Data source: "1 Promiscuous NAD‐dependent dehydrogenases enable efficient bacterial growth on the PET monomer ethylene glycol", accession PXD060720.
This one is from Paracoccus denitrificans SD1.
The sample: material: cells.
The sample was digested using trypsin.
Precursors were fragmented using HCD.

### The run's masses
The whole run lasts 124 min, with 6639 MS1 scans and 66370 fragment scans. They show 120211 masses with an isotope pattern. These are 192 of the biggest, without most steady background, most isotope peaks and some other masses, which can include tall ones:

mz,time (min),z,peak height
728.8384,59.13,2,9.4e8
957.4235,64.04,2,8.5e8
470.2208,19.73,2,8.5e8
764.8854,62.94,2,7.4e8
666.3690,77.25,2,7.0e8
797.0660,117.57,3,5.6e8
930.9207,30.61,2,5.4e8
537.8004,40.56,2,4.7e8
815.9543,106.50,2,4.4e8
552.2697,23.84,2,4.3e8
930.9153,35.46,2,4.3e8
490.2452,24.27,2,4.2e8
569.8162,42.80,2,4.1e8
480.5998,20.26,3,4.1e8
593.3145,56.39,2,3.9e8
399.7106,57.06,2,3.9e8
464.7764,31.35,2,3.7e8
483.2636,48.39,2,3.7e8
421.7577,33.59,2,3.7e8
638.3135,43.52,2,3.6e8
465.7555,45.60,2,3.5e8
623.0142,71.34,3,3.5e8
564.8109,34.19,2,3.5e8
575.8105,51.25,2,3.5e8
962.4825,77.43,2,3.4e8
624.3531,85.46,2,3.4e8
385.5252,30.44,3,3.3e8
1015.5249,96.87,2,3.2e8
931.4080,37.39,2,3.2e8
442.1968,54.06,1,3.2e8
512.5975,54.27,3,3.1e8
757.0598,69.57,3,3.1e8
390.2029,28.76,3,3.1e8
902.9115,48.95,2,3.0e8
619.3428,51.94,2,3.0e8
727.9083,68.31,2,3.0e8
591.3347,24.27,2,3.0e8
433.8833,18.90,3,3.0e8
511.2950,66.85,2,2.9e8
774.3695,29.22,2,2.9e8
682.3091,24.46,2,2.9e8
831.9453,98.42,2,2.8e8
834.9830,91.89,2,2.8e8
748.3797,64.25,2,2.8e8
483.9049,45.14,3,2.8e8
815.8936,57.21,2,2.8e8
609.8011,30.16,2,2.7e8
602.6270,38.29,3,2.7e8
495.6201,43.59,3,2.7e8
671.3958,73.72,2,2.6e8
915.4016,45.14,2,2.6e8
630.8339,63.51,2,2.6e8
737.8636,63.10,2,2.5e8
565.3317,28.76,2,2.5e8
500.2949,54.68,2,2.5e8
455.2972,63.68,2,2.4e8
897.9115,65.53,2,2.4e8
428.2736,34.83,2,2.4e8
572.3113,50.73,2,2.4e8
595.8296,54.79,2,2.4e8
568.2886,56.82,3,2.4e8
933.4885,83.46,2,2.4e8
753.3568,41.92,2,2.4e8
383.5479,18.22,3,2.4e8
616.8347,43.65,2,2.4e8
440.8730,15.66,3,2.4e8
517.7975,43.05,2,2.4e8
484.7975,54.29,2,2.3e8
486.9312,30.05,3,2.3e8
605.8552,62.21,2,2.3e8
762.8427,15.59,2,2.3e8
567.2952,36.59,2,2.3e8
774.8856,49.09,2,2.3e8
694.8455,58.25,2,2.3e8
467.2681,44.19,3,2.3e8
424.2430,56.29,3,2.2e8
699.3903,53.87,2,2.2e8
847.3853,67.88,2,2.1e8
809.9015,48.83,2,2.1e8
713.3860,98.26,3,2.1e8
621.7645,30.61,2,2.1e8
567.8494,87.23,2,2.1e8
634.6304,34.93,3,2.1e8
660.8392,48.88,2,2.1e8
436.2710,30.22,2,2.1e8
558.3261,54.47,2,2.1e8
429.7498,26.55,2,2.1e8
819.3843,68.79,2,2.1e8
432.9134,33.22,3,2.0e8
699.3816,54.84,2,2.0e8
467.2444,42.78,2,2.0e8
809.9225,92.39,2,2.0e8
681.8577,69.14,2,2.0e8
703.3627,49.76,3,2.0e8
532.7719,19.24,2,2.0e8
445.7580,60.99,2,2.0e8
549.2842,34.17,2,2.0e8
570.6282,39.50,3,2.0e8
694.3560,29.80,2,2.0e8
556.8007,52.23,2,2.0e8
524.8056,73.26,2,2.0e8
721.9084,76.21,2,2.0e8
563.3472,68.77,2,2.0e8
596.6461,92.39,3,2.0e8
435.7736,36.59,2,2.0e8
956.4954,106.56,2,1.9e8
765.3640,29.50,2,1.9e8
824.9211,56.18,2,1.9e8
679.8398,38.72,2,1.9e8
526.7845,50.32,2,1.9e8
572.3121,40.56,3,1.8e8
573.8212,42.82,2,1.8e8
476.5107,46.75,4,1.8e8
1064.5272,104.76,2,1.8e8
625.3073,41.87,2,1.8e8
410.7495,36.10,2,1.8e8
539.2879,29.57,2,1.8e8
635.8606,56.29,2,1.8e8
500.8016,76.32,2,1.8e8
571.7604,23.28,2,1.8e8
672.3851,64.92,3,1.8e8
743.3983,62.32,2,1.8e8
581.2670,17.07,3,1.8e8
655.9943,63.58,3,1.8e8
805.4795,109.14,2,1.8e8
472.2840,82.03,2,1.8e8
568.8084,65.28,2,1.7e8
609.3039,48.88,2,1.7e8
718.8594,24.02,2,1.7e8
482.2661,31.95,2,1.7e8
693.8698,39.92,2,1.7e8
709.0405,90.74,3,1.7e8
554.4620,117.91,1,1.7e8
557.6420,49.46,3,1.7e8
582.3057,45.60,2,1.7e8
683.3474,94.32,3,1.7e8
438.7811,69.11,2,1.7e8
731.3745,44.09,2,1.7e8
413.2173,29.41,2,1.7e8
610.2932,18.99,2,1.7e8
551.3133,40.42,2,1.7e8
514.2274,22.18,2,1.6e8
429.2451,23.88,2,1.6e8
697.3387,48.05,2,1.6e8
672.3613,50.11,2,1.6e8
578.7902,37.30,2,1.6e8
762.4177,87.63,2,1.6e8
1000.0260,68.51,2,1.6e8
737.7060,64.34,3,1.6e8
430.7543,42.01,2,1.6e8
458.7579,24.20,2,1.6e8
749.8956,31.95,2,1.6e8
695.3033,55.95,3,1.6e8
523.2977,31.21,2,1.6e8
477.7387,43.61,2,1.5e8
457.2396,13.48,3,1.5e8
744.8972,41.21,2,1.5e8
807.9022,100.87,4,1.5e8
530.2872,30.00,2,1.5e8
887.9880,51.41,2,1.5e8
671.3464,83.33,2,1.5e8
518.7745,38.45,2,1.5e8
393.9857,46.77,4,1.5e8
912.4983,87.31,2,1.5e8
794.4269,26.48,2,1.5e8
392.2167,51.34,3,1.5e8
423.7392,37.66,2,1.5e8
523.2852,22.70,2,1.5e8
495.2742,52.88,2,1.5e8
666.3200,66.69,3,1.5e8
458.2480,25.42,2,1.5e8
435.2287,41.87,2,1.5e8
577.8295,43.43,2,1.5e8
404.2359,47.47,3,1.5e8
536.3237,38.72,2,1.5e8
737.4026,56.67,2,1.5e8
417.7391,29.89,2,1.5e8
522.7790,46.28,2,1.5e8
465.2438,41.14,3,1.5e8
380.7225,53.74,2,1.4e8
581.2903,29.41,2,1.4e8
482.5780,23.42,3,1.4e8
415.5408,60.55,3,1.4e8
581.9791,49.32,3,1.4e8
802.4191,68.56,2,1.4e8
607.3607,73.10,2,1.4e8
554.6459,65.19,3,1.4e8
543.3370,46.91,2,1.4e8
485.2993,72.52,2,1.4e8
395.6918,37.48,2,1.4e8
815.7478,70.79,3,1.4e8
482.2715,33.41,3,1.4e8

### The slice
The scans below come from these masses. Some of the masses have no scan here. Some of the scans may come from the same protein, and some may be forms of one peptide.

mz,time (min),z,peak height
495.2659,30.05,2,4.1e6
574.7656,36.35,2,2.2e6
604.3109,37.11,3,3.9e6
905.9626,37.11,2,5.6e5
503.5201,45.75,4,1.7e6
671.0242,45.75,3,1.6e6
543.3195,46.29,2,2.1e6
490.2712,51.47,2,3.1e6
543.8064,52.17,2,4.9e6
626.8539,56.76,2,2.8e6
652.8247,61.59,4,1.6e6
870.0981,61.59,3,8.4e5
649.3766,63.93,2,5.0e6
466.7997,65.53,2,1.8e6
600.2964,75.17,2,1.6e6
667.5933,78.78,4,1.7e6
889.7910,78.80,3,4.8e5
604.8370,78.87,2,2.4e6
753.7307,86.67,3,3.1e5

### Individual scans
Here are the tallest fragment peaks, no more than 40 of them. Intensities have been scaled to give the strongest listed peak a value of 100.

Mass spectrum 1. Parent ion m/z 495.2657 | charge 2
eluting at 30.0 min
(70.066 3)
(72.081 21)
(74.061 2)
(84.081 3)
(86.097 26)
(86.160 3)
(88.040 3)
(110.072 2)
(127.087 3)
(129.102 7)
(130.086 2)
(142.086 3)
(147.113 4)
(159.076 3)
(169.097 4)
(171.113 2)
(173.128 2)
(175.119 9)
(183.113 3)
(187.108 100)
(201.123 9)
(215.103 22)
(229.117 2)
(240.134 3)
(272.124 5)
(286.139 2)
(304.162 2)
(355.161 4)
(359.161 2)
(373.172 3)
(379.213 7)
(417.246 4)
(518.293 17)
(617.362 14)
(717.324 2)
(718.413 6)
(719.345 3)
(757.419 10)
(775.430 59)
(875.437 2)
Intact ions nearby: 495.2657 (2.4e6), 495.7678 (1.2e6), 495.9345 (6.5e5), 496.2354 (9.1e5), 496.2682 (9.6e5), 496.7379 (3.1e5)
Proposed sequence: DVGTVTLER
Estimated probability: 0.99
Peak annotations:
| m/z | ion |
|---|---|
| 187.11 | a2 |
| 775.43 | y7 |
| 86.10 | imm(L/I) |
| 215.10 | b2 |
| 72.08 | imm(V) |
| 518.29 | y4 |
| 617.36 | y5 |
| 757.42 | y7-H2O |
| 175.12 | y1 |
| 201.12 | int. TV |
| 379.21 | y7-H2O 2+ |
| 718.41 | y6 |
| 272.12 | b3 |
| 417.25 | y3 |
| 355.16 | b4-H2O |
| 183.11 | int. TV-H2O |
| 88.04 | a1 |
| 159.08 | int. GT |
| 373.17 | b4 |
| 173.13 | int. TV-CO |
| 304.16 | y2 |
| 74.06 | imm(T) |

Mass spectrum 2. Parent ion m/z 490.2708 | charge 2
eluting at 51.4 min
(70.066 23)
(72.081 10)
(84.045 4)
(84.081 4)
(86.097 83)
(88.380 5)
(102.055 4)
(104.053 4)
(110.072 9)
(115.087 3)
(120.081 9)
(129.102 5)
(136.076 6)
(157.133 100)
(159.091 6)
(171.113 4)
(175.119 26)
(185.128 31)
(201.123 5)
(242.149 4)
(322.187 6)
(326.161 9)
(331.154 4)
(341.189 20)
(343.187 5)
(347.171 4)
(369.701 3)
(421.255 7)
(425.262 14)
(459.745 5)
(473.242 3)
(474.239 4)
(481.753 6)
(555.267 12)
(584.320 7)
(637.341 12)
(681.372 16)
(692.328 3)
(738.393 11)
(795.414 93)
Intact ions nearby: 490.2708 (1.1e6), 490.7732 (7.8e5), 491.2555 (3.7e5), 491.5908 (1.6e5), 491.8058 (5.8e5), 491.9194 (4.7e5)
Proposed sequence: ALGGPYVFR
Estimated probability: 0.99
Peak annotations:
| m/z | ion |
|---|---|
| 157.13 | a2 |
| 795.41 | y7 |
| 86.10 | imm(L/I) |
| 185.13 | b2 |
| 175.12 | y1 |
| 70.07 | imm(P) |
| 341.19 | y5 2+ |
| 681.37 | y5 |
| 738.39 | y6 |
| 72.08 | imm(V) |
| 120.08 | imm(F) |
| 584.32 | y4 |
| 421.26 | y3 |
| 136.08 | imm(Y) |
| 322.19 | y2 |
| 481.75 | prec-NH3 2+ |
| 242.15 | b3 |
| 171.11 | int. LG |
| 369.70 | y6 2+ |

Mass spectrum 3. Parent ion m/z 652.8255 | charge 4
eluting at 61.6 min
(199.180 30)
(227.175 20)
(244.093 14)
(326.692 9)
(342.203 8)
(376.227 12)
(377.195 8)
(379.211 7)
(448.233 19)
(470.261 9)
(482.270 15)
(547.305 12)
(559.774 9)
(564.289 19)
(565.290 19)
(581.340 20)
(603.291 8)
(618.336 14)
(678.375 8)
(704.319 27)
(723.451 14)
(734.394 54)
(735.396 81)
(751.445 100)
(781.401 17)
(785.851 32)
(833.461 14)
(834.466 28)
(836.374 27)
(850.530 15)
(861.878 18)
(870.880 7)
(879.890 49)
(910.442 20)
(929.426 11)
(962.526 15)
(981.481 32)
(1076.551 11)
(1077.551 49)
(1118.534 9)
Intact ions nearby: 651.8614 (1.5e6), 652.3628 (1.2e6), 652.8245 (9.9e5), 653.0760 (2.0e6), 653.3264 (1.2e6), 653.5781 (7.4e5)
Proposed sequence: LRPDVAVVSTYSDSHAEYAVAAMR
Estimated probability: 0.99
Peak annotations:
| m/z | ion |
|---|---|
| 751.45 | b7 |
| 879.89 | y16 2+ |
| 785.85 | y14 2+ |
| 981.48 | y9 |
| 704.32 | y13 2+ |
| 836.37 | y15 2+ |
| 910.44 | y8 |
| 581.34 | b5 |
| 448.23 | y4 |
| 781.40 | y7 |
| 482.27 | b4 |
| 618.34 | y6 |
| 723.45 | a7 |
| 547.31 | y5 |
| 376.23 | b7 2+ |
| 929.43 | y17 2+ |
| 1118.53 | y10 |
| 559.77 | y10 2+ |
| 326.69 | b6 2+ |
| 377.20 | y3 |
| 603.29 | y11 2+ |
| 870.88 | y16-H2O 2+ |
Likely interfering peptide: LLDQVGLGQGFR [z=2] - b2 227.18, b3 342.20, y3 379.21, b4 470.26, y5 564.29, y7 734.39, y8 833.46, y10 1076.55

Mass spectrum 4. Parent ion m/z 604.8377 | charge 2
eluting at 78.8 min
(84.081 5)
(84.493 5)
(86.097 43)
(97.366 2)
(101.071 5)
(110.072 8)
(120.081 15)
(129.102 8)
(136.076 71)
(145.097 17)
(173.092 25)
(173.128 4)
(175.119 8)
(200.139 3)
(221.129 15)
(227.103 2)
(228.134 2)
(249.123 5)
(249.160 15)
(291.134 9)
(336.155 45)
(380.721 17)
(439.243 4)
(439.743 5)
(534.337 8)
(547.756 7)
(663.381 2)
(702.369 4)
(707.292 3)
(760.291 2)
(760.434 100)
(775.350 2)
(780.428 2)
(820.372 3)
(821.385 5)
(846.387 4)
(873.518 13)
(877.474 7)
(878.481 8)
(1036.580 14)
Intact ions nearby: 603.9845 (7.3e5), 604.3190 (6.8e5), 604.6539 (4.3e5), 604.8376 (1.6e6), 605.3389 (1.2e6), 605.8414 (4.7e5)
Proposed sequence: TAYIPEFVLR
Estimated probability: 0.99
Peak annotations:
| m/z | ion |
|---|---|
| 760.43 | y6 |
| 136.08 | imm(Y) |
| 336.16 | b3 |
| 86.10 | imm(L/I) |
| 173.09 | b2 |
| 145.10 | a2 |
| 380.72 | y6 2+ |
| 120.08 | imm(F) |
| 1036.58 | y8 |
| 873.52 | y7 |
| 534.34 | y4 |
| 175.12 | y1 |
| 663.38 | y5 |
| 227.10 | int. PE |

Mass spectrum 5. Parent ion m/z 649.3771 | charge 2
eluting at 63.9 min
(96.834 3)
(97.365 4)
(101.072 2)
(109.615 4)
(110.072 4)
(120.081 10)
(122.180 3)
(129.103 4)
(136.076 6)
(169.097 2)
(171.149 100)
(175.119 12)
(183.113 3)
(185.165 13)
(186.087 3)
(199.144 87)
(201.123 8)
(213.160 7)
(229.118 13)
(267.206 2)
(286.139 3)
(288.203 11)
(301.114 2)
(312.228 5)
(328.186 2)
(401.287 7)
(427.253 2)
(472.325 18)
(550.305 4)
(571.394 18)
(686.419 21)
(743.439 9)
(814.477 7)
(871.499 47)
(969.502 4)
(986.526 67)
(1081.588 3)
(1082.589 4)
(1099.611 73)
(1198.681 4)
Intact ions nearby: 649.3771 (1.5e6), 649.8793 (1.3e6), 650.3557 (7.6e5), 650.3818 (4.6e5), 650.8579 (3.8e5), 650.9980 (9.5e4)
Proposed sequence: VVLDGQDVAILR
Estimated probability: 0.99
Peak annotations:
| m/z | ion |
|---|---|
| 171.15 | a2 |
| 199.14 | b2 |
| 1099.61 | y10 |
| 986.53 | y9 |
| 871.50 | y8 |
| 686.42 | y6 |
| 472.33 | y4 |
| 571.39 | y5 |
| 229.12 | int. LD |
| 185.17 | int. VL-CO |
| 175.12 | y1 |
| 288.20 | y2 |
| 201.12 | int. LD-CO |
| 814.48 | y7 |
| 213.16 | int. VL |
| 401.29 | y3 |
| 312.23 | b3 |
| 969.50 | y9-NH3 |
| 550.31 | y10 2+ |
| 1198.68 | y11 |
| 1082.59 | y10-NH3 |
| 286.14 | int. LDG |
| 186.09 | int. GQ |
| 427.25 | b4 |
| 301.11 | int. DGQ |
| 328.19 | int. VLD |
| 101.07 | imm(Q) |

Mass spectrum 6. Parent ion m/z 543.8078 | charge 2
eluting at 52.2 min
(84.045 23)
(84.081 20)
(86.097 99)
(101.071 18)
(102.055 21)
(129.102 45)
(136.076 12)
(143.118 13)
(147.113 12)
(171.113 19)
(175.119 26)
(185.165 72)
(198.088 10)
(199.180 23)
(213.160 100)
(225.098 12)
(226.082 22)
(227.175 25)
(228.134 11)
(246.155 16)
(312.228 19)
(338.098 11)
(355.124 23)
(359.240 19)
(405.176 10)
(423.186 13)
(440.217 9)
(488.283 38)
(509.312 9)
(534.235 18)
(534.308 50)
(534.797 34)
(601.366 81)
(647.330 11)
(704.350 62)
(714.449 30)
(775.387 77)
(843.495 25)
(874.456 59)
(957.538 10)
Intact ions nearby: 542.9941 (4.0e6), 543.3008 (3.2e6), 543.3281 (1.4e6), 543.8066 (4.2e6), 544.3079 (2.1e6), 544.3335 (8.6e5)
Proposed sequence: VLVAGLGNMGR
Estimated probability: 0.99
Peak annotations:
| m/z | ion |
|---|---|
| 213.16 | b2 |
| 86.10 | imm(L/I) |
| 775.39 | y8 |
| 185.17 | a2 |
| 704.35 | y7 |
| 874.46 | y9 |
| 175.12 | y1 |
| 312.23 | b3 |
| 171.11 | int. VA |
| 143.12 | int. VA-CO |
| 647.33 | y6 |
| 228.13 | int. VAG |

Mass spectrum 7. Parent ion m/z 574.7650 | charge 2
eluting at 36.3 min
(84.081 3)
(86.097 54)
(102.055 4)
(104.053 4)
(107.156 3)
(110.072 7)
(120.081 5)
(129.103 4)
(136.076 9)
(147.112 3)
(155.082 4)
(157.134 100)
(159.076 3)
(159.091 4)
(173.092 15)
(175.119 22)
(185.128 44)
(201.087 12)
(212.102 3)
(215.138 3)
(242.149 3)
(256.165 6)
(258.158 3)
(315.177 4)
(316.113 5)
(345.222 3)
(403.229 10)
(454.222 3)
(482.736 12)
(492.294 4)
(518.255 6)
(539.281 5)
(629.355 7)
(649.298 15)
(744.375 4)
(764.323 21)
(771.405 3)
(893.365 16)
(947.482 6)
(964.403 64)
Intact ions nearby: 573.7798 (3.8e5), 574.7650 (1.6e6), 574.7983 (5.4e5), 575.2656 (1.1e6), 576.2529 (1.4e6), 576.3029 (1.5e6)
Proposed sequence: AIAEDMDLDR
Estimated probability: 0.99
Peak annotations:
| m/z | ion |
|---|---|
| 157.13 | a2 |
| 964.40 | y8 |
| 86.10 | imm(L/I) |
| 185.13 | b2 |
| 175.12 | y1 |
| 764.32 | y6 |
| 893.37 | y7 |
| 173.09 | int. AE-CO |
| 649.30 | y5 |
| 201.09 | int. AE |
| 403.23 | y3 |
| 256.17 | b3 |
| 518.26 | y4 |
| 316.11 | int. AED |
| 102.06 | imm(E) |
| 104.05 | imm(M) |

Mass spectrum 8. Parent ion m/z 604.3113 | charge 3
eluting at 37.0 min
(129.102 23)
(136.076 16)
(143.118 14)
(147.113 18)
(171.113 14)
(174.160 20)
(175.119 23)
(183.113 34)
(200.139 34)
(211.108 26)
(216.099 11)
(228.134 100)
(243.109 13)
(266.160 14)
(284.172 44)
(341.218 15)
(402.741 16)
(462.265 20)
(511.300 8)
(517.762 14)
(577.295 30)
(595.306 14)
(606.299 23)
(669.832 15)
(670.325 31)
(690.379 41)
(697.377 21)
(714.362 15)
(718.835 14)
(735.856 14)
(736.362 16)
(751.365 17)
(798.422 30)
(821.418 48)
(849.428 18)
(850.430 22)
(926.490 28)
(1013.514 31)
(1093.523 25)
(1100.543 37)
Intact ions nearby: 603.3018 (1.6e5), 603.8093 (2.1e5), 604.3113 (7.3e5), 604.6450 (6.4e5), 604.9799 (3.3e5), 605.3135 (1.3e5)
Proposed sequence: LNLNQQSSGATWQVHK
Estimated probability: 0.99
Peak annotations:
| m/z | ion |
|---|---|
| 228.13 | b2 |
| 284.17 | y2 |
| 1100.54 | y10 |
| 200.14 | a2 |
| 1013.51 | b10 |
| 670.33 | y12-NH3 2+ |
| 798.42 | b7 |
| 926.49 | y8 |
| 211.11 | b2-NH3 |
| 606.30 | y11-NH3 2+ |
| 129.10 | y1-H2O |
| 697.38 | y5 |
| 849.43 | y15 2+ |
| 147.11 | y1 |
| 736.36 | y13 2+ isotope |
| 669.83 | y12-H2O 2+ |
| 341.22 | b3 |
| 735.86 | y13 2+ |
| 266.16 | y2-H2O |
| 243.11 | int. NQ |
| 216.10 | int. QS |
| 511.30 | y4 |
Likely interfering peptide: LGSQMIDSSIR [z=2] - b2 171.11, y1 175.12, y4 462.27, y5 577.30, y6 690.38, y7 821.42

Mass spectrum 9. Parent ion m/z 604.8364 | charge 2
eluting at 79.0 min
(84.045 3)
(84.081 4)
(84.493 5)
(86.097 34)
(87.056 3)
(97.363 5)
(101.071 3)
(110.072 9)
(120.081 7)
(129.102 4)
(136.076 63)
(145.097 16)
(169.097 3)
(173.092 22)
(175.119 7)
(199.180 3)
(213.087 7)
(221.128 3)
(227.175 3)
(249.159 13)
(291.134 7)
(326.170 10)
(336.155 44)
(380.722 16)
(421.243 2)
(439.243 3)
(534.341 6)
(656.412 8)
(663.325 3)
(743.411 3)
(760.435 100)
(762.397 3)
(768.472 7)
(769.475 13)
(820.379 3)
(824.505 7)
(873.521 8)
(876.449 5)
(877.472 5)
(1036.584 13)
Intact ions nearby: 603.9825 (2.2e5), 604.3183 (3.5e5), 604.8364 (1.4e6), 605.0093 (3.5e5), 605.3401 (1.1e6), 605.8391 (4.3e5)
Same precursor as scan 4 and at about the same time. The peaks in common include that scan's b2, b3, y1, y4, y6, y6 2+, y7 and y8.
Proposed sequence: TAYIPEFVLR
Estimated probability: 0.99
Peak annotations:
| m/z | ion |
|---|---|
| 760.44 | y6 |
| 136.08 | imm(Y) |
| 336.16 | b3 |
| 86.10 | imm(L/I) |
| 173.09 | b2 |
| 145.10 | a2 |
| 380.72 | y6 2+ |
| 1036.58 | y8 |
| 873.52 | y7 |
| 120.08 | imm(F) |
| 175.12 | y1 |
| 534.34 | y4 |
| 84.05 | imm(E-H2O) |
| 743.41 | y6-NH3 |

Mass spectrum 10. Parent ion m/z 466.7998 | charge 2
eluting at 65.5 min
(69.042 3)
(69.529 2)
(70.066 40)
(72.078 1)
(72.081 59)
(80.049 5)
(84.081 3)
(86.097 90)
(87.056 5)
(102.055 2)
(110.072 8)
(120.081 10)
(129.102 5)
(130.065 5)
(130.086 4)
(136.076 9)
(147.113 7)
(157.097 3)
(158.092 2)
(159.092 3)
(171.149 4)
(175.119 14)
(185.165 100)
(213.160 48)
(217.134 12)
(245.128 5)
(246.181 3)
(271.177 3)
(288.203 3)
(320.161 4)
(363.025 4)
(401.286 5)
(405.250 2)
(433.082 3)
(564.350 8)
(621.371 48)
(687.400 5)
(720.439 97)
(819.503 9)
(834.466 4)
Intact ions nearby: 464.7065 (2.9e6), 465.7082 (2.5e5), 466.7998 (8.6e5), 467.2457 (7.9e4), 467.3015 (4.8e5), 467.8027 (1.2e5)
Proposed sequence: LVVGYILR
Estimated probability: 0.99
Peak annotations:
| m/z | ion |
|---|---|
| 185.17 | a2 |
| 720.44 | y6 |
| 86.10 | imm(L/I) |
| 72.08 | imm(V) |
| 621.37 | y5 |
| 213.16 | b2 |
| 175.12 | y1 |
| 819.50 | y7 |
| 136.08 | imm(Y) |
| 564.35 | y4 |
| 129.10 | int. VG-CO |
| 401.29 | y3 |
| 320.16 | int. VGY |
| 157.10 | int. VG |
| 271.18 | y2-NH3 |
| 288.20 | y2 |
| 158.09 | y1-NH3 |

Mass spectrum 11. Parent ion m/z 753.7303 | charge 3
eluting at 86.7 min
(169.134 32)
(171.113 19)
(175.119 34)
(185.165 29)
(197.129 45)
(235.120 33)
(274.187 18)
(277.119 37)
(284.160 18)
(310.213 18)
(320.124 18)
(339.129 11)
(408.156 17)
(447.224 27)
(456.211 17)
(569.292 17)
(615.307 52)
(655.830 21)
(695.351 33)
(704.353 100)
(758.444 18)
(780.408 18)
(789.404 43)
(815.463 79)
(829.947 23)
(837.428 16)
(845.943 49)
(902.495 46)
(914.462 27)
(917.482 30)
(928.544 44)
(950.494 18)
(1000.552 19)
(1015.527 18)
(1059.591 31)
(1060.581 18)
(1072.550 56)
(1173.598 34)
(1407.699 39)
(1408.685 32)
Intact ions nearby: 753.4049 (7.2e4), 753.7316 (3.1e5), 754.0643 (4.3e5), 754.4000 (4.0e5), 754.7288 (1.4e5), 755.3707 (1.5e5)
Proposed sequence: GDSPVILGLPHTGTWLPDEVR
Estimated probability: 0.99
Peak annotations:
| m/z | ion |
|---|---|
| 704.35 | y12 2+ |
| 1072.55 | y9 |
| 615.31 | y5 |
| 845.94 | y15 2+ |
| 902.50 | y16 2+ |
| 197.13 | int. PV |
| 789.40 | y14 2+ |
| 1407.70 | y12 |
| 175.12 | y1 |
| 1173.60 | y10 |
| 235.12 | int. PH |
| 695.35 | y12-H2O 2+ |
| 169.13 | int. PV-CO |
| 914.46 | y7 |
| 655.83 | y11 2+ |
| 171.11 | int. LG |
| 1000.55 | y18 2+ |
| 274.19 | y2 |
| 1015.53 | y8 |
| 780.41 | y14-H2O 2+ |
| 310.21 | int. PVI |
| 284.16 | int. SPV |
| 569.29 | b6 |
| 456.21 | b5 |
| 837.43 | y15-NH3 2+ |
| 339.13 | b4-H2O |

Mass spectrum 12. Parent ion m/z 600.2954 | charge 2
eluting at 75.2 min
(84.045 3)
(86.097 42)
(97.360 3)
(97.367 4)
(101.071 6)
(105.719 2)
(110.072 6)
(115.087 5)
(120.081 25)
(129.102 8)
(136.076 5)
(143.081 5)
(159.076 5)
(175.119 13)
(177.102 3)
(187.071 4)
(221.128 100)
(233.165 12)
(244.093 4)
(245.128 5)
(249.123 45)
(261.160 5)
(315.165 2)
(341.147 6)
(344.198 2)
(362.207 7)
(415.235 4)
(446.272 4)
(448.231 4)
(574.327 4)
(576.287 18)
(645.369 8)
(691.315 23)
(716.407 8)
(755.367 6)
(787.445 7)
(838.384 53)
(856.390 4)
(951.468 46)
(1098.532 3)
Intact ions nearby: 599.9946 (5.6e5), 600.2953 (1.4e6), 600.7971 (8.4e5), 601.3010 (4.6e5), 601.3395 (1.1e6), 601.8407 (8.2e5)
Proposed sequence: TFLFDQSWR
Estimated probability: 0.99
Peak annotations:
| m/z | ion |
|---|---|
| 221.13 | a2 |
| 838.38 | y6 |
| 951.47 | y7 |
| 249.12 | b2 |
| 86.10 | imm(L/I) |
| 120.08 | imm(F) |
| 691.32 | y5 |
| 576.29 | y4 |
| 175.12 | y1 |
| 233.17 | int. FL-CO |
| 362.21 | b3 |
| 101.07 | imm(Q) |
| 261.16 | int. FL |
| 448.23 | y3 |
| 244.09 | int. DQ |
| 1098.53 | y8 |
| 84.05 | imm(Q-NH3) |
| 344.20 | b3-H2O |
Likely interfering peptide: AAPFVAPQDLAAAQSLAR [z=3] - b2 143.08, y4 446.27, y5 574.33, y6 645.37, y7 716.41, y8 787.45

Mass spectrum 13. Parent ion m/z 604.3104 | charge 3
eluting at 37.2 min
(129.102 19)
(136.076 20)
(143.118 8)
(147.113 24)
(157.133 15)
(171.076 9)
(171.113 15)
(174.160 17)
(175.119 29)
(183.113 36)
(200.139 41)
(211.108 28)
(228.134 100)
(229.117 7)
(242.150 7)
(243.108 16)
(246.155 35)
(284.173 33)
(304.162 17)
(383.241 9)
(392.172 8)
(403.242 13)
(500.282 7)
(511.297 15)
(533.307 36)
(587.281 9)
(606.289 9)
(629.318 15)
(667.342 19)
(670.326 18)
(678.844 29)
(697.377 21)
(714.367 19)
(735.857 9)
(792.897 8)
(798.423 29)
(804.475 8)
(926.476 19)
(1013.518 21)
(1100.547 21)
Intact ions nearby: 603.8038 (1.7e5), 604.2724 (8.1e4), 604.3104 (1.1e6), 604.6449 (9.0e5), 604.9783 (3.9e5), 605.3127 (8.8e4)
The same precursor as scan 8 and at about the same time. The peaks in common include that scan's b10, y1, y2, y4, y5, y8, y10 and y13 2+.
Proposed sequence: LNLNQQSSGATWQVHK
Estimated probability: 0.99
Peak annotations:
| m/z | ion |
|---|---|
| 228.13 | b2 |
| 200.14 | a2 |
| 284.17 | y2 |
| 798.42 | b7 |
| 678.84 | y12 2+ |
| 211.11 | b2-NH3 |
| 147.11 | y1 |
| 1013.52 | b10 |
| 1100.55 | y10 |
| 697.38 | y5 |
| 129.10 | y1-H2O |
| 926.48 | y8 |
| 670.33 | y12-NH3 2+ |
| 243.11 | int. NQ |
| 511.30 | y4 |
| 383.24 | y3 |
| 606.29 | y11-NH3 2+ |
| 735.86 | y13 2+ |

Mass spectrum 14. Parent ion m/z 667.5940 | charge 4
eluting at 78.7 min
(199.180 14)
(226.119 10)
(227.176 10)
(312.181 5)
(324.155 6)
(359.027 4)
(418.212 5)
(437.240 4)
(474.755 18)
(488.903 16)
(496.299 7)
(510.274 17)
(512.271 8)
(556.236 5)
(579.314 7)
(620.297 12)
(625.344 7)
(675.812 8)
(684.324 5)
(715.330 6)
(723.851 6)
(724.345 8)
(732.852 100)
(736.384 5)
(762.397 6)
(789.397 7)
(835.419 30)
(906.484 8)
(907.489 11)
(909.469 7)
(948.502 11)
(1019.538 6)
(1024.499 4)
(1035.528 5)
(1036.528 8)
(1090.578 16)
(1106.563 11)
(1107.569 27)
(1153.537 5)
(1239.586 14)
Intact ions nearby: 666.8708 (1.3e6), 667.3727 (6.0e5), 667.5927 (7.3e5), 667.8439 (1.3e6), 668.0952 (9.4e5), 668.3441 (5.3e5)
Proposed sequence: SPVDLPPELAAIPQSQDFHEALHR
Estimated probability: 0.98
Peak annotations:
| m/z | ion |
|---|---|
| 732.85 | y12 2+ |
| 835.42 | b8 |
| 1090.58 | b11 |
| 488.90 | y12 3+ |
| 1239.59 | y10 |
| 620.30 | y10 2+ |
| 948.50 | b9 |
| 226.12 | int. PQ |
| 675.81 | y11-NH3 2+ |
| 724.35 | y12-NH3 2+ |
| 512.27 | b5 |
| 625.34 | y5 |
| 579.31 | int. PPELAA |
| 789.40 | y13 2+ |
| 909.47 | y7 |
| 496.30 | y4 |
| 1019.54 | b10 |
| 762.40 | y6 |
| 723.85 | y12-H2O 2+ |
| 324.16 | int. PPE |
| 684.32 | y11 2+ |
| 556.24 | int. PQSQD |
| 312.18 | y2 |
| 1024.50 | y8 |
| 437.24 | int. LPPE |

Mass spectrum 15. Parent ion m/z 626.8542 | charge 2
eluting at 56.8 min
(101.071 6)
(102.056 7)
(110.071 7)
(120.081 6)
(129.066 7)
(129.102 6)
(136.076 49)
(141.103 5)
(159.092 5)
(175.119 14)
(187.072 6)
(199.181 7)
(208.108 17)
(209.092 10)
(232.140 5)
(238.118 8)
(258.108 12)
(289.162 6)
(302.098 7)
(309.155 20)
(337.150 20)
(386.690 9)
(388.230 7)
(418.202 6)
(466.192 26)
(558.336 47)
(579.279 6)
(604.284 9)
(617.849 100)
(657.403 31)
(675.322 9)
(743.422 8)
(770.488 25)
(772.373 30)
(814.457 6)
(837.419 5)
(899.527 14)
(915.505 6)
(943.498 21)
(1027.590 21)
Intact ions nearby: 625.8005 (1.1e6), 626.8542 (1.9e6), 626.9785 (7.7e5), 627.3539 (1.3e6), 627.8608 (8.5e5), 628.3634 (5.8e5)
Proposed sequence: QPGAELVGLVNR
Estimated probability: 0.99
Peak annotations:
| m/z | ion |
|---|---|
| 617.85 | prec-H2O 2+ |
| 558.34 | y5 |
| 657.40 | y6 |
| 466.19 | b5-NH3 |
| 770.49 | y7 |
| 1027.59 | y10 |
| 337.15 | b4-NH3 |
| 208.11 | b2-H2O |
| 899.53 | y8 |
| 175.12 | y1 |
| 258.11 | int. GAE |
| 209.09 | b2-NH3 |
| 129.07 | int. GA |
| 102.06 | imm(E) |
| 388.23 | y3 |
| 579.28 | b6-NH3 |
| 289.16 | y2 |
| 101.07 | a1 |

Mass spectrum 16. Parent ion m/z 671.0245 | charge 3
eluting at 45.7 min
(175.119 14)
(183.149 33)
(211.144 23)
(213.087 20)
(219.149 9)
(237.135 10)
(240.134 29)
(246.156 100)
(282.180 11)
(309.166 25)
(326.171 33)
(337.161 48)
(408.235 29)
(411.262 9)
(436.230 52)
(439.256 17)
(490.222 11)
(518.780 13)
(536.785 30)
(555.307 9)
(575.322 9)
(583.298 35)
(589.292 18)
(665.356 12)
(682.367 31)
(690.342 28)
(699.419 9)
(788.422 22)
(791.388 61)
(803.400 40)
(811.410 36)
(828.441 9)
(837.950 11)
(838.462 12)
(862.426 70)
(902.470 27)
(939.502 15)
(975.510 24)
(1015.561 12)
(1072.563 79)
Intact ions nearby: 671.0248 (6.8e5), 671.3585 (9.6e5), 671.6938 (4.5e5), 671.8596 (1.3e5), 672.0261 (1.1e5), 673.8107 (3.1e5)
Proposed sequence: AGAHVFVEKPLATTVEDAR
Estimated probability: 0.99
Peak annotations:
| m/z | ion |
|---|---|
| 246.16 | y2 |
| 1072.56 | y10 |
| 862.43 | y8 |
| 791.39 | y7 |
| 436.23 | b5 |
| 337.16 | b4 |
| 811.41 | b8 |
| 583.30 | b6 |
| 183.15 | int. PL-CO |
| 682.37 | b7 |
| 536.79 | y10 2+ |
| 408.24 | a5 |
| 690.34 | y6 |
| 309.17 | a4 |
| 975.51 | y9 |
| 211.14 | int. PL |
| 788.42 | y14 2+ |
| 589.29 | y5 |
| 939.50 | b9 |
| 175.12 | y1 |
| 518.78 | b10 2+ |
| 665.36 | y12 2+ |
| 837.95 | y15 2+ |
| 282.18 | int. PLA |
| 490.22 | y4 |
| 237.14 | int. HV |
| 575.32 | b11 2+ |
| 555.31 | a6 |

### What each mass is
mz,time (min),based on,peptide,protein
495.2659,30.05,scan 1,DVGTVTLER,Calcium-binding protein (A1B065)
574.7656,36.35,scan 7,AIAEDMDLDR,Oxidoreductase domain protein (A1B697)
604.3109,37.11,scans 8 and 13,LNLNQQSSGATWQVHK,Oxidoreductase domain protein (A1B697)
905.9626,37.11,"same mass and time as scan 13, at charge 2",LNLNQQSSGATWQVHK,Oxidoreductase domain protein (A1B697)
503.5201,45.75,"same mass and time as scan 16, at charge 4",AGAHVFVEKPLATTVEDAR,Oxidoreductase domain protein (A1B697)
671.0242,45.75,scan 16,AGAHVFVEKPLATTVEDAR,Oxidoreductase domain protein (A1B697)
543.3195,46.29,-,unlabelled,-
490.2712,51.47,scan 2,ALGGPYVFR,Oxidoreductase domain protein (A1B697)
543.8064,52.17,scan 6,VLVAGLGNMGR,Oxidoreductase domain protein (A1B697)
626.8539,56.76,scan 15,QPGAELVGLVNR,Oxidoreductase domain protein (A1B697)
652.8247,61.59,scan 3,LRPDVAVVSTYSDSHAEYAVAAMR,Oxidoreductase domain protein (A1B697)
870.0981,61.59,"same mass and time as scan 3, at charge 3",LRPDVAVVSTYSDSHAEYAVAAMR,Oxidoreductase domain protein (A1B697)
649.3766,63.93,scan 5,VVLDGQDVAILR,Calcium-binding protein (A1B065)
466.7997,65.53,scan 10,LVVGYILR,Oxidoreductase domain protein (A1B697)
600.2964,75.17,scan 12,TFLFDQSWR,Rhomboid family protein (A1B926)
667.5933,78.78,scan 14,SPVDLPPELAAIPQSQDFHEALHR,Oxidoreductase domain protein (A1B697)
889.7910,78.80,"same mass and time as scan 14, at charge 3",SPVDLPPELAAIPQSQDFHEALHR,Oxidoreductase domain protein (A1B697)
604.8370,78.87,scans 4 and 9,TAYIPEFVLR,Rhomboid family protein (A1B926)
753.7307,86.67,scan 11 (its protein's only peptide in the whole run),GDSPVILGLPHTGTWLPDEVR,N-formylglutamate amidohydrolase (A1AZY0) (rests on one peptide)

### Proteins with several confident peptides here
- Scans 1 and 5: 2 peptides of Calcium-binding protein (Pden_0797, A1B065). These scans cover residues 270-281 and 287-295 of its 300 residues.
- Scans 2, 3, 6, 7, 8, 10, 13, 14, 15 and 16: 9 peptides of Oxidoreductase domain protein (Pden_2957, A1B697). These scans cover residues 3-13, 22-100, 113-120, 134-158 and 303-312 of its 341 residues.
- Scans 4, 9 and 12: 2 peptides of Rhomboid family protein (Pden_3954, A1B926). These scans cover residues 58-67 and 73-81 of its 237 residues.